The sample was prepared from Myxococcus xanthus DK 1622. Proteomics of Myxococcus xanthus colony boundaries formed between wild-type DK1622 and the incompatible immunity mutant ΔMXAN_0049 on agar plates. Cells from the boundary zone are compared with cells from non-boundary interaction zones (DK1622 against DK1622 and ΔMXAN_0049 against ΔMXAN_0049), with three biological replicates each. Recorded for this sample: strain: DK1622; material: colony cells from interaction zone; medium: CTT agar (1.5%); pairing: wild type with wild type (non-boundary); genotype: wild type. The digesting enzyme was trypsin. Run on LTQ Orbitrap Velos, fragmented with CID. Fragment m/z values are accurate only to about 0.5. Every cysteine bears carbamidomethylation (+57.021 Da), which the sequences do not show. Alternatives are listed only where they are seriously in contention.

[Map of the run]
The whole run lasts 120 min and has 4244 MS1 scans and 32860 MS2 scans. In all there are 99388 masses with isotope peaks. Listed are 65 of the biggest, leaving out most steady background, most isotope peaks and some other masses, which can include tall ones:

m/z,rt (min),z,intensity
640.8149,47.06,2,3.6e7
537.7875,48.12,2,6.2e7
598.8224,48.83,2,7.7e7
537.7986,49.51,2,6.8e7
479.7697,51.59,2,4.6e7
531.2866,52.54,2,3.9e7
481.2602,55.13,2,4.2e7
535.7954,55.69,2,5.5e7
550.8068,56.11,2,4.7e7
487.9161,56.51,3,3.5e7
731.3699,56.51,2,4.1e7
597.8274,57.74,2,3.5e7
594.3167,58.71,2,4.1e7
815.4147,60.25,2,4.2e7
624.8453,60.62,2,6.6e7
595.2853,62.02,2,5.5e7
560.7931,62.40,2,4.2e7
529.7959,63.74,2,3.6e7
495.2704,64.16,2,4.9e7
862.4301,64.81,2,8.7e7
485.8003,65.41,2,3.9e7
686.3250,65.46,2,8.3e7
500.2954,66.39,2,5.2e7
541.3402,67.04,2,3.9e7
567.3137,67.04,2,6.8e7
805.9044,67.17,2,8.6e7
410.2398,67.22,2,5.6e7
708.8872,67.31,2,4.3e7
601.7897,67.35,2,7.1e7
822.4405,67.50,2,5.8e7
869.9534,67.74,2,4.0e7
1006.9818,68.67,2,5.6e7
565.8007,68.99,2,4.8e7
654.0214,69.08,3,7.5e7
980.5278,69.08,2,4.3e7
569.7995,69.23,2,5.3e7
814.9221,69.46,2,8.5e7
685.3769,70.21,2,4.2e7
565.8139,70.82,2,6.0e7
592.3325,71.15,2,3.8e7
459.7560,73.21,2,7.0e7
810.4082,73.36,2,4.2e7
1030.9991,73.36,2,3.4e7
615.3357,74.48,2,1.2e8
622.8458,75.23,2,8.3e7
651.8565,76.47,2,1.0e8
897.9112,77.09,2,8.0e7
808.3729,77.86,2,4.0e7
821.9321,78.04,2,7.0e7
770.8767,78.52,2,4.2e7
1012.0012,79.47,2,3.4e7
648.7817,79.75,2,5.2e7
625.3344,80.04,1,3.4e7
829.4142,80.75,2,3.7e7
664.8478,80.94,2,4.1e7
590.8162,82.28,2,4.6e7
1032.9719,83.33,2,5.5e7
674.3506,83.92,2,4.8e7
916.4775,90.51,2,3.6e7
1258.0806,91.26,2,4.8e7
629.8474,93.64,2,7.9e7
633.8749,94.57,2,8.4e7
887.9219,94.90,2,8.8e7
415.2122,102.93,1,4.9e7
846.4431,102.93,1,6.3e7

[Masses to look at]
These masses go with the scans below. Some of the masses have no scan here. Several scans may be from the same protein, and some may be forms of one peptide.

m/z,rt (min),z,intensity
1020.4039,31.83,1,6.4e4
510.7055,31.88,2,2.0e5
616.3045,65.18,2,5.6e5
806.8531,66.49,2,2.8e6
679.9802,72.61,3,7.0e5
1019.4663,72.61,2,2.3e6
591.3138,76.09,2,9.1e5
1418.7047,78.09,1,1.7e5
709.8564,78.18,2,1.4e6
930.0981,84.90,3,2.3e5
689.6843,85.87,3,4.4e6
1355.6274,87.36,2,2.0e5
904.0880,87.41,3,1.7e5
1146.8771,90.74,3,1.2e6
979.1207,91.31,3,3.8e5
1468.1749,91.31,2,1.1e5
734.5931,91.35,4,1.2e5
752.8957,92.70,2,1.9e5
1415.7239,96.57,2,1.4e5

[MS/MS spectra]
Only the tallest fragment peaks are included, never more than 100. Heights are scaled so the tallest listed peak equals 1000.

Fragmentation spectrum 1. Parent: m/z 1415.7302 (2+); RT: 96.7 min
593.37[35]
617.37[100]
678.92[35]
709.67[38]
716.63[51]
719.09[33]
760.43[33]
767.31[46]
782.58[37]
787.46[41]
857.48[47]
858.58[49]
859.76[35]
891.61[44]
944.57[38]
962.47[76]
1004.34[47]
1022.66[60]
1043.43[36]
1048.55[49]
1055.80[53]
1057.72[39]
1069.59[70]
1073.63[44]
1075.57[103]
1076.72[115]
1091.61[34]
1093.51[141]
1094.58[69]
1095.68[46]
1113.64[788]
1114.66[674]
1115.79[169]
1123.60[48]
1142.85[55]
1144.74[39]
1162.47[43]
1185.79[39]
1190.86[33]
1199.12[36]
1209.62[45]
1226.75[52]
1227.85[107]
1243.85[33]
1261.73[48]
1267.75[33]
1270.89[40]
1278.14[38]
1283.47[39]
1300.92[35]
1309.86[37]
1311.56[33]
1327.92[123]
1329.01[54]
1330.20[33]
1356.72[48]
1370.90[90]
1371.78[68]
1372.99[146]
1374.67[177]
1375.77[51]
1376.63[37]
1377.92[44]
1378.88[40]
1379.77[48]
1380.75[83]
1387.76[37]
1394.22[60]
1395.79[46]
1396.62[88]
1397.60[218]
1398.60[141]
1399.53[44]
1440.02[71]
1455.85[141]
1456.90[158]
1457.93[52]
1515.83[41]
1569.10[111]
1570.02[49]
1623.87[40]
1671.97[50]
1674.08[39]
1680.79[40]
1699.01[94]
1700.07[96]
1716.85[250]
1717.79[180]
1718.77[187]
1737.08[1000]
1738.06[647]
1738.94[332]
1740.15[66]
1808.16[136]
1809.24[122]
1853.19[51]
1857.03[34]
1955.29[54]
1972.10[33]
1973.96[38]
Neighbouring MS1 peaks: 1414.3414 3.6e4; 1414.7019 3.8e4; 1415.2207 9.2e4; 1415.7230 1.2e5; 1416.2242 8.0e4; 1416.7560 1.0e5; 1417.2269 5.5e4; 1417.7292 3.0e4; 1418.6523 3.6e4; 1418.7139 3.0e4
Peak labels:
617.37 y6
760.43 b7
787.46 y8
857.48 b8-H2O
858.58 y9
859.76 y9 M+1
1075.57 b10-H2O
1093.51 b10
1094.58 b10 M+1
1113.64 y12
1114.66 y12 M+1
1162.47 a11
1226.75 y13
1261.73 b12
1309.86 y14-H2O
1327.92 y14
1329.01 y14 M+1
1356.72 b13-H2O
1374.67 b13
1375.77 b13 M+1
1455.85 y15
1456.90 y15 M+1
1569.10 y16
1570.02 y16 M+1
1716.85 b16
1717.79 b16 M+1
1737.08 y18
1738.06 y18 M+1
1808.16 y19
1809.24 y19 M+1
1972.10 b19
Sequences that fit:
* DMVLDGEDFAPAIQTLPGTAAVVNAVSK selected as M+1 - near certain

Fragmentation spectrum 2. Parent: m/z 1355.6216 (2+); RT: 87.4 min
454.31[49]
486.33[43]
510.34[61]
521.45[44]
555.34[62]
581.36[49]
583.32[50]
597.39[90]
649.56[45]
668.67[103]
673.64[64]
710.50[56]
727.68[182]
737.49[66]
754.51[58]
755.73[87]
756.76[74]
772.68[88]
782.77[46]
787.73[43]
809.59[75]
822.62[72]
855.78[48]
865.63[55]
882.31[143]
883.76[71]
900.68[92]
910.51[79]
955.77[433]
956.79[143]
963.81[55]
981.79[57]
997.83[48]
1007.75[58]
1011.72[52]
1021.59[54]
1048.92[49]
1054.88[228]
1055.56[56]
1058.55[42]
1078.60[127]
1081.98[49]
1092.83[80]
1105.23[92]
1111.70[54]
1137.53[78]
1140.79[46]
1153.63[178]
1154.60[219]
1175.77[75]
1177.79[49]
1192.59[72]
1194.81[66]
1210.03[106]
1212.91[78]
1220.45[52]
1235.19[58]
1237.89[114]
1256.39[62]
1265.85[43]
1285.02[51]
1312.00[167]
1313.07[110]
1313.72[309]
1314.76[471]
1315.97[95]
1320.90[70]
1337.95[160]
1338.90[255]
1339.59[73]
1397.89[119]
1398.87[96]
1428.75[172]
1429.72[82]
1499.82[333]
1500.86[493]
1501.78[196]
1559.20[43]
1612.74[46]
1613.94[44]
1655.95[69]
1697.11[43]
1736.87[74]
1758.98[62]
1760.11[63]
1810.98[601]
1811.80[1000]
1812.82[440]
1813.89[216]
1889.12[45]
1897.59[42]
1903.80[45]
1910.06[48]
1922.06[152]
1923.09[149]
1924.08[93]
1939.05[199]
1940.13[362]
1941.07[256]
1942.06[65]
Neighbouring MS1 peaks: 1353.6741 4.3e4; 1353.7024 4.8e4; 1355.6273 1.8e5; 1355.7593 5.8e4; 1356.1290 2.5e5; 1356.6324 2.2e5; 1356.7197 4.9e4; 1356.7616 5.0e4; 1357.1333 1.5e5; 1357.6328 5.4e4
Peak labels:
486.33 b4-NH3
521.45 y5
668.67 y6
754.51 b7-H2O
772.68 b7
900.68 b8
1153.63 y10
1194.81 b11-NH3
1265.85 b12-NH3
1313.72 y11
1397.89 b13
1398.87 b13 M+1
1428.75 y12
1429.72 y12 M+1
1499.82 y13
1810.98 y16
1922.06 y17-NH3
1923.09 y17-NH3 M+1
1939.05 y17
Sequences that fit:
* WNTTLGVQPTIADCPNCNFFAGAR - near certain

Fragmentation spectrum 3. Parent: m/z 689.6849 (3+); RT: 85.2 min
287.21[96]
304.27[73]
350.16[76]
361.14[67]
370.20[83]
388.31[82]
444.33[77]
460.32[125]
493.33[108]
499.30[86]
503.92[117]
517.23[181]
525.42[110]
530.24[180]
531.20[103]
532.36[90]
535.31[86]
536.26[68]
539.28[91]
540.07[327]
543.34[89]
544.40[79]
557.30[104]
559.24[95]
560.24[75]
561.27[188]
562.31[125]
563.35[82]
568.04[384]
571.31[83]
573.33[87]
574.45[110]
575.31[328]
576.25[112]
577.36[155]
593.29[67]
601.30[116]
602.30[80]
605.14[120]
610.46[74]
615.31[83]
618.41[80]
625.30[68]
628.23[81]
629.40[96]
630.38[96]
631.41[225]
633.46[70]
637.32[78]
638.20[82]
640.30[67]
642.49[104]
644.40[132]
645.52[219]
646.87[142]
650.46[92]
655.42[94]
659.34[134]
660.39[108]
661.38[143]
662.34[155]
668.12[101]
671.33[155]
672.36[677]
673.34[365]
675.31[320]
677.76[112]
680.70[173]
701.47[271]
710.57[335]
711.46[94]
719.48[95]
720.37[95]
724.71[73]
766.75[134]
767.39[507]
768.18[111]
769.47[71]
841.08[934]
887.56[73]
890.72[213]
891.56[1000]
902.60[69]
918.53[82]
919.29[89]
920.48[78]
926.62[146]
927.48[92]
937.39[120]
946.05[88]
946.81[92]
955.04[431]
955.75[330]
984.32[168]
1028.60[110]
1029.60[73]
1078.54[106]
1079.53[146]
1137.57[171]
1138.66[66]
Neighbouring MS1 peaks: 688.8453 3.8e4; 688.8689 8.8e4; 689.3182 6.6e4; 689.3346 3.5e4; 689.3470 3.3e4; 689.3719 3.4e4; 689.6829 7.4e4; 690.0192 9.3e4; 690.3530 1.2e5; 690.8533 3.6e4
Peak labels: -
Sequences that fit: none found

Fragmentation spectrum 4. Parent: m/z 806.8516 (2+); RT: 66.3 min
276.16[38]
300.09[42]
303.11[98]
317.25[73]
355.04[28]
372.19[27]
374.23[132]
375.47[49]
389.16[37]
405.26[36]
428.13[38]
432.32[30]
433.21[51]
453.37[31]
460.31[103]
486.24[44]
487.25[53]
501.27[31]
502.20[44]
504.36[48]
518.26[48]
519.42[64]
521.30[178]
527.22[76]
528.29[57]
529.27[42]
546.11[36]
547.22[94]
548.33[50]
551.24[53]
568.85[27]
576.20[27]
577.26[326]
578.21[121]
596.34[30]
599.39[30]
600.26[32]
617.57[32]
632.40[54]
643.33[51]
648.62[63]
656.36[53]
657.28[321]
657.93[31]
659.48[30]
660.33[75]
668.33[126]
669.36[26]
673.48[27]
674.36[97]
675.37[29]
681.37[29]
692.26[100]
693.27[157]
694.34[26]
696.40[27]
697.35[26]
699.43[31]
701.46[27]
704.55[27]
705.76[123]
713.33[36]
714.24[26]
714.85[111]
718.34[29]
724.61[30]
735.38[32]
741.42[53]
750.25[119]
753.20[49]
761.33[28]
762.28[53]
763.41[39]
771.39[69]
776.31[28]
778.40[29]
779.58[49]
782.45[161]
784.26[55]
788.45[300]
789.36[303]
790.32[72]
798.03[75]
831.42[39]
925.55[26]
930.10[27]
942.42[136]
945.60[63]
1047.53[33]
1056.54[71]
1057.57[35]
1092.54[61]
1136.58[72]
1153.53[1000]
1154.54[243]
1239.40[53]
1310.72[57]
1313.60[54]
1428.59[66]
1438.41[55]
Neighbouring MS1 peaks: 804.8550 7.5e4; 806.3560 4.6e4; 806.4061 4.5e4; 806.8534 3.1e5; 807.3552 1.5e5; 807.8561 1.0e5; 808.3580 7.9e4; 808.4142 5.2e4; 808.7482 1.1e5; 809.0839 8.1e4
Relative to scan 2, the neutral mass is about 1097.54 Da lighter. The peaks in common include scan 2's y5, y6, y10, y11 and y12. Moved by the same mass: scan 2's b13 to 300.09 (b3 here).
Peak labels:
300.09 b3
303.11 y3
374.23 y4
460.31 b4
504.36 y5-NH3
521.30 y5
577.26 y10^2+
643.33 a6
657.28 y11^2+
668.33 y6
669.36 y6 M+1
705.76 y12-H2O^2+
714.85 y12^2+
750.25 y13^2+
782.45 y7
831.42 b7
942.42 y8
1056.54 y9
1057.57 y9 M+1
1092.54 b9
1136.58 y10-NH3
1153.53 y10
1154.54 y10 M+1
1313.60 y11
1428.59 y12
Sequences that fit:
* IADCPNCNFFAGAR - near certain

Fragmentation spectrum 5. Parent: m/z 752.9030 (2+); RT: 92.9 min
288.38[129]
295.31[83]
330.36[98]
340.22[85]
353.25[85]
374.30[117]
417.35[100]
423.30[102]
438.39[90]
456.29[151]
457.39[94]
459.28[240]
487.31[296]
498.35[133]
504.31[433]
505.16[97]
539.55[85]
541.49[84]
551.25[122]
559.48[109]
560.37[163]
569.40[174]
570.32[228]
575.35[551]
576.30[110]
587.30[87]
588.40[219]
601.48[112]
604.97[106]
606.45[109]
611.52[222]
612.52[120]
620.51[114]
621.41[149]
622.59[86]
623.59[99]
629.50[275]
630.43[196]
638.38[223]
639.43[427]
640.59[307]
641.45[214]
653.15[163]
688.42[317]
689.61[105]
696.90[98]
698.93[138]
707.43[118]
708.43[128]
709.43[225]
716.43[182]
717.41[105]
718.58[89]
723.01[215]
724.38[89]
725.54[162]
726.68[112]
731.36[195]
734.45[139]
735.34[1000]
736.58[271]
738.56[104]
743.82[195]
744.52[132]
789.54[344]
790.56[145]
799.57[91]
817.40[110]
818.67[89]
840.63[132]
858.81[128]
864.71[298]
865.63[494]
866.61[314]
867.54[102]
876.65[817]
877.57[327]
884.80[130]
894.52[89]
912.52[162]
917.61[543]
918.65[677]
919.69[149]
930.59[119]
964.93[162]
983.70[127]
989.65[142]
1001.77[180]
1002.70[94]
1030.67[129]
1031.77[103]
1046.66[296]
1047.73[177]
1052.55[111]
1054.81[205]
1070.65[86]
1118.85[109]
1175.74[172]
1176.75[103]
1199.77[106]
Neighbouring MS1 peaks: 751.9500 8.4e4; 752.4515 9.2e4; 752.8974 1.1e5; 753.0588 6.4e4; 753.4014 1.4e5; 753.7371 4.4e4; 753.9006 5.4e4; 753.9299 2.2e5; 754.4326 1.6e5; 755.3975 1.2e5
Peak labels:
288.38 y2
330.36 b3
417.35 y3
459.28 b4
487.31 y4-NH3
498.35 b5-H2O
504.31 y4
505.16 y4 M+1
575.35 y5
576.30 y5 M+1
629.50 b6
688.42 y6
689.61 y6 M+1
716.43 b7
717.41 b7 M+1
789.54 y7
790.56 y7 M+1
817.40 b8
876.65 y8
877.57 y8 M+1
912.52 b9-H2O
930.59 b9
989.65 y9
1046.66 y10
1047.73 y10 M+1
1175.74 y11
1176.75 y11 M+1
Sequences that fit:
* SLEEGLSTLASELR - very likely

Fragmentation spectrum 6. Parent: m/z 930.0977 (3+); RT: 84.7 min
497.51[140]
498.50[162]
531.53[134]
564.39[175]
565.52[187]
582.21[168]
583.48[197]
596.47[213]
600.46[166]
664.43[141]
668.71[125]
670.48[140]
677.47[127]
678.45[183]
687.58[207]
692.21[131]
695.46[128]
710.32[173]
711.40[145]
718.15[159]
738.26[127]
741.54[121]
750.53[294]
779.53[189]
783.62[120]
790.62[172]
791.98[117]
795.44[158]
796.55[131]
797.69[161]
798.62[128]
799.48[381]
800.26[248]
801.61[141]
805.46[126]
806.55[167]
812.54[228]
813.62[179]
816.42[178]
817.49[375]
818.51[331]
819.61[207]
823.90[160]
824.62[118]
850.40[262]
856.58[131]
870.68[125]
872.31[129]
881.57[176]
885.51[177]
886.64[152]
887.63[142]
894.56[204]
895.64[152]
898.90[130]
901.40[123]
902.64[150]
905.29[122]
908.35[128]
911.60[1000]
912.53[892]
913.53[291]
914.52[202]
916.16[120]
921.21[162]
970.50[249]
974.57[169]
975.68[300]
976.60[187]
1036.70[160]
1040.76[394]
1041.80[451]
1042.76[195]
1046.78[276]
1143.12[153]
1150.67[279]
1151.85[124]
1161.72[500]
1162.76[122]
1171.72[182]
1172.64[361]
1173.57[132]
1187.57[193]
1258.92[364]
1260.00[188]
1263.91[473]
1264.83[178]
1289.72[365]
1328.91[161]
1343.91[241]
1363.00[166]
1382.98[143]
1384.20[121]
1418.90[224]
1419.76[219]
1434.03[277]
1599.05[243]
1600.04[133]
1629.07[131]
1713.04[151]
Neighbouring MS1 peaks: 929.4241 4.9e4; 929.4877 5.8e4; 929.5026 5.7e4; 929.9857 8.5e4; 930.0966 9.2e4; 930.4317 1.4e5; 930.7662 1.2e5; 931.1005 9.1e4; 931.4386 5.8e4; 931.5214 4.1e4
Peak labels:
583.48 b6-NH3
600.46 b6
664.43 y5
750.53 b15^2+
779.53 y6
850.40 y7
970.50 b19^2+
1161.72 y10
1162.76 y10 M+1
1289.72 y11
1328.91 b25^2+
1343.91 b13
Sequences that fit:
* FVPQGAAGWNTTLGVQPTIADCPNCN - likely

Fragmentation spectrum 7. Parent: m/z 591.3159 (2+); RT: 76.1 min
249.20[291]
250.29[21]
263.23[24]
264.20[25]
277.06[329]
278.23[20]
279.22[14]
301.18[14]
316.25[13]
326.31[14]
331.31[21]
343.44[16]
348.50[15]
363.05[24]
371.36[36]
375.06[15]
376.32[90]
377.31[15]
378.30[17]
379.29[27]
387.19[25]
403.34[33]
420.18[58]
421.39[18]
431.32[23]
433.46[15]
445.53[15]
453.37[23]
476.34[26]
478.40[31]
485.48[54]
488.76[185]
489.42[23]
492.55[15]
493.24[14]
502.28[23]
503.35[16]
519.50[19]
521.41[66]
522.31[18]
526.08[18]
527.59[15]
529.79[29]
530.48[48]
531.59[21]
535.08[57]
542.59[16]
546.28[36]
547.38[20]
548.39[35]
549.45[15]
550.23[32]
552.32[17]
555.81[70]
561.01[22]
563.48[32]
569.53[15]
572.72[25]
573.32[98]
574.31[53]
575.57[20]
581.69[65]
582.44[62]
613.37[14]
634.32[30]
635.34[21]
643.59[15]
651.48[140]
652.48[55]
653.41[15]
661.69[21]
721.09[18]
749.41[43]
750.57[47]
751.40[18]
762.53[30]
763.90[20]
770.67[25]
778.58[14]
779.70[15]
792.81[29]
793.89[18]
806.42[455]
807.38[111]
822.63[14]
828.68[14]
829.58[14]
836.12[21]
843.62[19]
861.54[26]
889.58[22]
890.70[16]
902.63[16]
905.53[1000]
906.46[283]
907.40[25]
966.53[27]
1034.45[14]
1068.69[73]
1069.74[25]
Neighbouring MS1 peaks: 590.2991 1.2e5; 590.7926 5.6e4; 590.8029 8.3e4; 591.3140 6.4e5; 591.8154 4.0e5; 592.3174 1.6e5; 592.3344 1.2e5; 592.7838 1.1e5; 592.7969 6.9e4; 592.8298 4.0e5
Peak labels:
249.20 a2
277.06 b2
376.32 b3
377.31 b3 M+1
420.18 y3
521.41 y4
522.31 y4 M+1
548.39 b5
549.45 b5 M+1
634.32 y5
749.41 y6
762.53 b7
806.42 y7
807.38 y7 M+1
905.53 y8
906.46 y8 M+1
1068.69 y9
1069.74 y9 M+1
Sequences that fit:
* IYVGDITSWK - near certain

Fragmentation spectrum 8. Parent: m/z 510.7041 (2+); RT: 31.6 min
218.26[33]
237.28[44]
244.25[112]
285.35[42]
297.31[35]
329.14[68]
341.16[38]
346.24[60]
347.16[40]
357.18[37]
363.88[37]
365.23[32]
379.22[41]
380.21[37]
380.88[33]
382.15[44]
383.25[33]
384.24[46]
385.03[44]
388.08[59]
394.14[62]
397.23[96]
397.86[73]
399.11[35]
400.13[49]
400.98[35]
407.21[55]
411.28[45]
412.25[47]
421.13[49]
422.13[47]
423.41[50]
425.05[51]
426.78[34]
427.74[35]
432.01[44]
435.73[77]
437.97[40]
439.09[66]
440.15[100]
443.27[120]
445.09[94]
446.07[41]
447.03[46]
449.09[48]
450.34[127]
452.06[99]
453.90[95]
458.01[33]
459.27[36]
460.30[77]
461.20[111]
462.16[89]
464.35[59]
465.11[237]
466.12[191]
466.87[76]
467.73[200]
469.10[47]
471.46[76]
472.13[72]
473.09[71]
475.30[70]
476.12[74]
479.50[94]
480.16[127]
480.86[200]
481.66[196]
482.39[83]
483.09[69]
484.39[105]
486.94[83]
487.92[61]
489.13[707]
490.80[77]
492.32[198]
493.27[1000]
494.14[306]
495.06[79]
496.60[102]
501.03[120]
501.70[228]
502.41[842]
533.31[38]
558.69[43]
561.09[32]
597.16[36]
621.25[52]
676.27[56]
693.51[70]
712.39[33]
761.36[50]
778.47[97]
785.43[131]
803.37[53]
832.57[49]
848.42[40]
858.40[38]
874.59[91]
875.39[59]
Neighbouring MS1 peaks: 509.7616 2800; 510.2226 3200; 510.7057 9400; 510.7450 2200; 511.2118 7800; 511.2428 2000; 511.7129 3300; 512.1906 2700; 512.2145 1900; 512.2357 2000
Peak labels:
218.26 y2
346.24 y4
382.15 b4-H2O
400.13 b4
443.27 y5-H2O
461.20 y5
501.70 parent-H2O^2+
621.25 y6
785.43 b8-H2O
803.37 b8
Sequences that fit:
* NDVACDGAAQ - very likely

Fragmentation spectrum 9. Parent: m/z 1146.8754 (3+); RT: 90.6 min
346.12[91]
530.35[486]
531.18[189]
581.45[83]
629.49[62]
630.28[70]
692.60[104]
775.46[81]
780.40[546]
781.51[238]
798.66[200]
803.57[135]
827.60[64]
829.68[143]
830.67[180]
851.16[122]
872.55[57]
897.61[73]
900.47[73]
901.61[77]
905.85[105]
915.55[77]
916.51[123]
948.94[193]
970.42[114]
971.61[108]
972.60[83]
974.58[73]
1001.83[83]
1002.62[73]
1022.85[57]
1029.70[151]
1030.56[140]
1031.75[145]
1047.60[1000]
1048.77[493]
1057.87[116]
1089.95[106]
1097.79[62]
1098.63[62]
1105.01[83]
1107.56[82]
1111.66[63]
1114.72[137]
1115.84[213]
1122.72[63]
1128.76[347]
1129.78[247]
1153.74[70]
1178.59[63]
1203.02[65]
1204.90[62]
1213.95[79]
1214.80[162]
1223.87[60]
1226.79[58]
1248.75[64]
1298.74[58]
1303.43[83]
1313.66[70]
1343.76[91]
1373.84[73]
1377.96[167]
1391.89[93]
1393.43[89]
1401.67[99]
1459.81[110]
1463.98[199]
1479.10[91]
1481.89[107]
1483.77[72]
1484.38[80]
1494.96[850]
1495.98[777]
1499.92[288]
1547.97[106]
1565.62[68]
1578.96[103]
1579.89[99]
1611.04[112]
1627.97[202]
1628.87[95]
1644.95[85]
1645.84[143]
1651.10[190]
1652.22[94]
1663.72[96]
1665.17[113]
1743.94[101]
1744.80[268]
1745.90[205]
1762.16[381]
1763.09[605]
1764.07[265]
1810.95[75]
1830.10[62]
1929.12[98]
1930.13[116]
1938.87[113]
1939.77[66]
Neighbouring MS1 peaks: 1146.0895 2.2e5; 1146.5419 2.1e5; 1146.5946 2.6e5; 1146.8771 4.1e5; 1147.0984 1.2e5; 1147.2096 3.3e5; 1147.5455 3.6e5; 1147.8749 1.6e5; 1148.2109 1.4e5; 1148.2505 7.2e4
Peak labels:
970.42 b19^2+ or y17^2+
1047.60 y19^2+
1105.01 y20^2+
1111.66 b11-H2O
1153.74 y10
1248.75 b24^2+
1313.66 y11
1343.76 b13
1481.89 b15-H2O or y13-H2O
1483.77 y28^2+
1499.92 b15 or y13
1547.97 y29^2+
1627.97 b16
1628.87 b16 M+1
1645.84 y31^2+
1810.95 y16
1938.87 y17
1939.77 y17 M+1
Sequences that fit:
* FVPQGAAGWNTTLGVQPTIADCPNCNFFAGAR selected as M+1 - long shot
* FVPQ[Deamidated]GAAGWNTTLGVQPTIADCPNCNFFAGAR - long shot
* FVPQGAAGWNTTLGVQ[Deamidated]PTIADCPNCNFFAGAR - long shot
* FVPQGAAGWN[Deamidated]TTLGVQPTIADCPNCNFFAGAR - long shot

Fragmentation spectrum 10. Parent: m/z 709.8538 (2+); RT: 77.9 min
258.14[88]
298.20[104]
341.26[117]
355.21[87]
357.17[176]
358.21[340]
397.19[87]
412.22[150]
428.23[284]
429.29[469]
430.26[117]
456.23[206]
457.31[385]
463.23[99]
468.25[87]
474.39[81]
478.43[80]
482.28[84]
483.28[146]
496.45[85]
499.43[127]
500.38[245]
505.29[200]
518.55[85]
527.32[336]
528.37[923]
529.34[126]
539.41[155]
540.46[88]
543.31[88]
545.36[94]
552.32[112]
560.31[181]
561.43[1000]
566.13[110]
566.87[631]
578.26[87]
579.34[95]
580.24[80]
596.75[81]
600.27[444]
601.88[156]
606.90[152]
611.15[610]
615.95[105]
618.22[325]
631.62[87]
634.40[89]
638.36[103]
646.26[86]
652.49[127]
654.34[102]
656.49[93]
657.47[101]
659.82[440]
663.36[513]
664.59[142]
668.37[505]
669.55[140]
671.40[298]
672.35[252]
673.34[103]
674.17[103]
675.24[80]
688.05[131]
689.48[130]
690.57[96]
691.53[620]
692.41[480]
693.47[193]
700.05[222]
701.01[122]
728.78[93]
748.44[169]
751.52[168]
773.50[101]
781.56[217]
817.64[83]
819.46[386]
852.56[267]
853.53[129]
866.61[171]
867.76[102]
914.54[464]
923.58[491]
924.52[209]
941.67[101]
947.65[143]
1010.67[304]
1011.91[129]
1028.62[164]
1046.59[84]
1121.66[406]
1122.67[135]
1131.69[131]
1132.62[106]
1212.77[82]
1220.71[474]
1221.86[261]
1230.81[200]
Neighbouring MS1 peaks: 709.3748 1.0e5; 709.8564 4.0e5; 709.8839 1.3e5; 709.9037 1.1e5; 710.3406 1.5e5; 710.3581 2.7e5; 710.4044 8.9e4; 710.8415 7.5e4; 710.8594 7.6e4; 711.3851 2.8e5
Peak labels:
505.29 y5
529.34 b5
600.27 b6
654.34 b7-NH3
671.40 b7
691.53 y6
748.44 y7
819.46 y8
914.54 b9
947.65 y10
1028.62 b10
Sequences that fit:
* FVPQGAAGWNTTLG - near certain

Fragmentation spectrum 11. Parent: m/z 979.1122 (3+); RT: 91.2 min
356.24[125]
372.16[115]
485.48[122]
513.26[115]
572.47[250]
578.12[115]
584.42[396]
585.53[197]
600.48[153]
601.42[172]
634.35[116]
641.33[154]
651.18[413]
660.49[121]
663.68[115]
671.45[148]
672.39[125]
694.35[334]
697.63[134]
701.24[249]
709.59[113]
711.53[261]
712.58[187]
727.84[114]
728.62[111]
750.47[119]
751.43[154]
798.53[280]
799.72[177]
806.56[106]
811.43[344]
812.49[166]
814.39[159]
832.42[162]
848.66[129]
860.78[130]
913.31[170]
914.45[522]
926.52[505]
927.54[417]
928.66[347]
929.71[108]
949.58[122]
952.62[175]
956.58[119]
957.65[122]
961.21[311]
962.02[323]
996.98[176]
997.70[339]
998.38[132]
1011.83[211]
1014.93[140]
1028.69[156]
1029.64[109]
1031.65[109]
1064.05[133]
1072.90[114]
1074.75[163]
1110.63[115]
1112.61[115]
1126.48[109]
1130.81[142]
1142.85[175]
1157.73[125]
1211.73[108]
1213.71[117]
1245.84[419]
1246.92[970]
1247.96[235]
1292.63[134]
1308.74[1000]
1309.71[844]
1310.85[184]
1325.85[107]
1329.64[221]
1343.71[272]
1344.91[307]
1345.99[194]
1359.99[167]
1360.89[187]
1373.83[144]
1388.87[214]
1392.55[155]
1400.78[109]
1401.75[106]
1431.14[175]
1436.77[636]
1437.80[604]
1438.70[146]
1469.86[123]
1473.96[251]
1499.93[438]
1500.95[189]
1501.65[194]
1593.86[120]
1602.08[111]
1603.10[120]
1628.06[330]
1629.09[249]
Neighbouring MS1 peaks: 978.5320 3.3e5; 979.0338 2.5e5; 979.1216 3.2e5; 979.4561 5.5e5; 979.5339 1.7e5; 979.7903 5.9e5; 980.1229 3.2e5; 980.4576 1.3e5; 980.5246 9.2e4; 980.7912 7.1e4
Relative to scan 10, this peptide measures about 1516.62 Da heavier. The peaks in common include scan 10's b6, b7, b9 and b10.
Peak labels:
600.48 b6
634.35 y5-NH3
651.18 y5
663.68 b13-H2O^2+
671.45 b7
701.24 b14^2+
711.53 b8-NH3
750.47 b15^2+
811.43 y6
812.49 y6 M+1
914.45 b9
926.52 y7
961.21 b19-H2O^2+
997.70 y8
1028.69 b10
1029.64 b10 M+1
1110.63 y9
1211.73 y10
1213.71 b12-NH3
1308.74 y11
1309.71 y11 M+1
1343.71 b13
1400.78 b14
1401.75 b14 M+1
1436.77 y12
1437.80 y12 M+1
1499.93 b15
1500.95 b15 M+1
1628.06 b16
1629.09 b16 M+1
Sequences that fit:
* FVPQGAAGWNTTLGVQPTIADCPNCNF - near certain

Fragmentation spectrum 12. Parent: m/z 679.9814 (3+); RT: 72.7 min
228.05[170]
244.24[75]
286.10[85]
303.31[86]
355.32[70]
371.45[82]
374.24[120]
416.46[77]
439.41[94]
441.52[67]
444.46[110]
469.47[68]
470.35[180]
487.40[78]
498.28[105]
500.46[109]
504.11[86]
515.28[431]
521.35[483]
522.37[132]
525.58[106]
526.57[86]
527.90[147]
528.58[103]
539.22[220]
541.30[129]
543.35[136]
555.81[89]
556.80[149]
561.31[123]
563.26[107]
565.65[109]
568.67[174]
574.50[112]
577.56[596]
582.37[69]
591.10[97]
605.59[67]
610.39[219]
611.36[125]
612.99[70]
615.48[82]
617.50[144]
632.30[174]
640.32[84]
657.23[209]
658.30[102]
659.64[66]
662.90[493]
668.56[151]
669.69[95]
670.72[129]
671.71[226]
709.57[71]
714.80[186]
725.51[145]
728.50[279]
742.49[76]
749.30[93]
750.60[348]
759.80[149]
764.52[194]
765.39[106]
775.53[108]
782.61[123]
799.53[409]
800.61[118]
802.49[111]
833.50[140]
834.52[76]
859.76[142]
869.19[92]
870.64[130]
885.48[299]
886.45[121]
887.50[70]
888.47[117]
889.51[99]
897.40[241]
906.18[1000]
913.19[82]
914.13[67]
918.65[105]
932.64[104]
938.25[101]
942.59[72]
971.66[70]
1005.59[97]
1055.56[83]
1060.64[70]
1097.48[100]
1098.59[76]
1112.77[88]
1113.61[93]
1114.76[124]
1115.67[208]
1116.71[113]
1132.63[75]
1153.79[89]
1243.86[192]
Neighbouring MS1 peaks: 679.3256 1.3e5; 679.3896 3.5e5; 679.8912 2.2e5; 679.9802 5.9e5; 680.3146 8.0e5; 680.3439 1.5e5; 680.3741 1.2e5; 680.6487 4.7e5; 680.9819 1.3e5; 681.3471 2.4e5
Relative to scan 4, the neutral mass is about 425.23 Da heavier. Recurring here: that scan's y5, y6, y7, y8, y10^2+, y11^2+, y12^2+ and y13^2+. Shifted by that mass: that scan's b3 to 725.51 (b7 here), b4 to 885.48 (b8 here).
Peak labels:
228.05 b2 or y2-H2O
303.31 y3
374.24 y4
521.35 y5
522.37 y5 M+1
539.22 b5
577.56 y10^2+
582.37 a6
610.39 b6
657.23 y11^2+
668.56 y6
714.80 y12^2+
725.51 b7
750.60 y13^2+
782.61 y7
885.48 b8
886.45 b8 M+1
906.18 y16^2+
932.64 b17^2+
942.59 y8
Sequences that fit:
* VQPTIADCPNCNFFAGAR - near certain

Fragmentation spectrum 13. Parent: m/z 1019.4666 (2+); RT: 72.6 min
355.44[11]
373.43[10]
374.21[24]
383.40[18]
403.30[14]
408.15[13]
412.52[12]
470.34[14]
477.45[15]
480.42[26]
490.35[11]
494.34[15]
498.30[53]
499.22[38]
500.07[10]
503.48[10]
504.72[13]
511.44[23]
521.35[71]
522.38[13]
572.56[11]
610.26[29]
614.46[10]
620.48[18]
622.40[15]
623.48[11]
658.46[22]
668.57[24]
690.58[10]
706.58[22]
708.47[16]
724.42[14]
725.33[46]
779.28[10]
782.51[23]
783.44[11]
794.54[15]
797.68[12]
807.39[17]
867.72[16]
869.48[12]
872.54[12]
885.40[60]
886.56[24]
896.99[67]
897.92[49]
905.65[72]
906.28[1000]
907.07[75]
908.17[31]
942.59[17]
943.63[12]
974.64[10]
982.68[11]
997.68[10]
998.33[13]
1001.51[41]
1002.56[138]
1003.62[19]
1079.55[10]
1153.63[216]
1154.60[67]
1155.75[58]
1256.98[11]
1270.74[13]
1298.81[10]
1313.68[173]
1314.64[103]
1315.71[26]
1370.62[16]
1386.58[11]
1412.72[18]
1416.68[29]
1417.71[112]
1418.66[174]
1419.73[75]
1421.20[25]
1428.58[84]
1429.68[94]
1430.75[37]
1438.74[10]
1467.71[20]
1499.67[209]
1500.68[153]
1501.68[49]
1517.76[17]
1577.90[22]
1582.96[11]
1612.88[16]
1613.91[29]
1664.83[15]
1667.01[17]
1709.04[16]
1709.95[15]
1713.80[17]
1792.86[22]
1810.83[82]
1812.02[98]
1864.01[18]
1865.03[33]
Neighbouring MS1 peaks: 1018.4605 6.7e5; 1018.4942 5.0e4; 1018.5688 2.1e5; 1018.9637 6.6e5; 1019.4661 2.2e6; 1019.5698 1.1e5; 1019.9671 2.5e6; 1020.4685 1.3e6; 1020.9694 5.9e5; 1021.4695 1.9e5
The same neutral mass as scan 12, at another charge and at about the same time. The peaks in common include scan 12's b6, b7, b8, y4, y6, y7 and y16^2+.
Peak labels:
374.21 y4
511.44 a5
610.26 b6
668.57 y6
725.33 b7
782.51 y7
783.44 y7 M+1
885.40 b8
886.56 b8 M+1
906.28 y16^2+
1153.63 y10
1154.60 y10 M+1
1313.68 y11
1314.64 y11 M+1
1428.58 y12
1429.68 y12 M+1
1499.67 y13
1810.83 y16
1812.02 y16 M+1
Sequences that fit:
* VQPTIADCPNCNFFAGAR - near certain

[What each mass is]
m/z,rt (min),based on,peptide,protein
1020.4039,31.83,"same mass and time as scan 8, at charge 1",NDVACDGAAQ,pilA
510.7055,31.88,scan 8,NDVACDGAAQ,pilA
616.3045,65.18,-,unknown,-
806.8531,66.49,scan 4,IADCPNCNFFAGAR,pilA
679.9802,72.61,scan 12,VQPTIADCPNCNFFAGAR,pilA
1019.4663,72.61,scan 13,VQPTIADCPNCNFFAGAR,pilA
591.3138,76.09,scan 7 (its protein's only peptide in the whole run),IYVGDITSWK,pstS (rests on one peptide)
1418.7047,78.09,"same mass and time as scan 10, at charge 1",FVPQGAAGWNTTLG,pilA
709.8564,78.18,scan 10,FVPQGAAGWNTTLG,pilA
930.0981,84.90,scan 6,FVPQGAAGWNTTLGVQPTIADCPNCN (uncertain),"pilA, if the peptide is right"
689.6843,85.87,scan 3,unknown,-
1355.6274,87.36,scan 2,WNTTLGVQPTIADCPNCNFFAGAR,pilA
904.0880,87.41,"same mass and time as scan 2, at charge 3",WNTTLGVQPTIADCPNCNFFAGAR,pilA
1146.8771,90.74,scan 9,FVPQGAAGWNTTLGVQPTIADCPNCNFFAGAR selected as M+1 (only a guess),"pilA, if the peptide is right"
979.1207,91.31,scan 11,FVPQGAAGWNTTLGVQPTIADCPNCNF,pilA
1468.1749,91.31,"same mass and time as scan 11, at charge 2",FVPQGAAGWNTTLGVQPTIADCPNCNF,pilA
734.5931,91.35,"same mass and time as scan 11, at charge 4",FVPQGAAGWNTTLGVQPTIADCPNCNF,pilA
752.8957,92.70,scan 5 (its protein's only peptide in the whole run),SLEEGLSTLASELR,Aspartate kinase/homoserine dehydrogenase (Q1DA24) (rests on one peptide)
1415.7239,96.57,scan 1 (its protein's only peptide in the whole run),DMVLDGEDFAPAIQTLPGTAAVVNAVSK selected as M+1,pstS (rests on one peptide)

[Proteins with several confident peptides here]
- Scans 1 and 7: 2 peptides of Phosphate-binding protein (pstS, Q1D323). These scans cover residues 128-137 and 163-190 of its 273 residues.
- Scans 2, 4, 8, 10, 11, 12 and 13: 6 peptides of Type IV major pilin protein PilA (pilA, Q59589). These scans cover residues 138-169 and 211-220 of its 220 residues. Scans 6 and 9 may belong here too.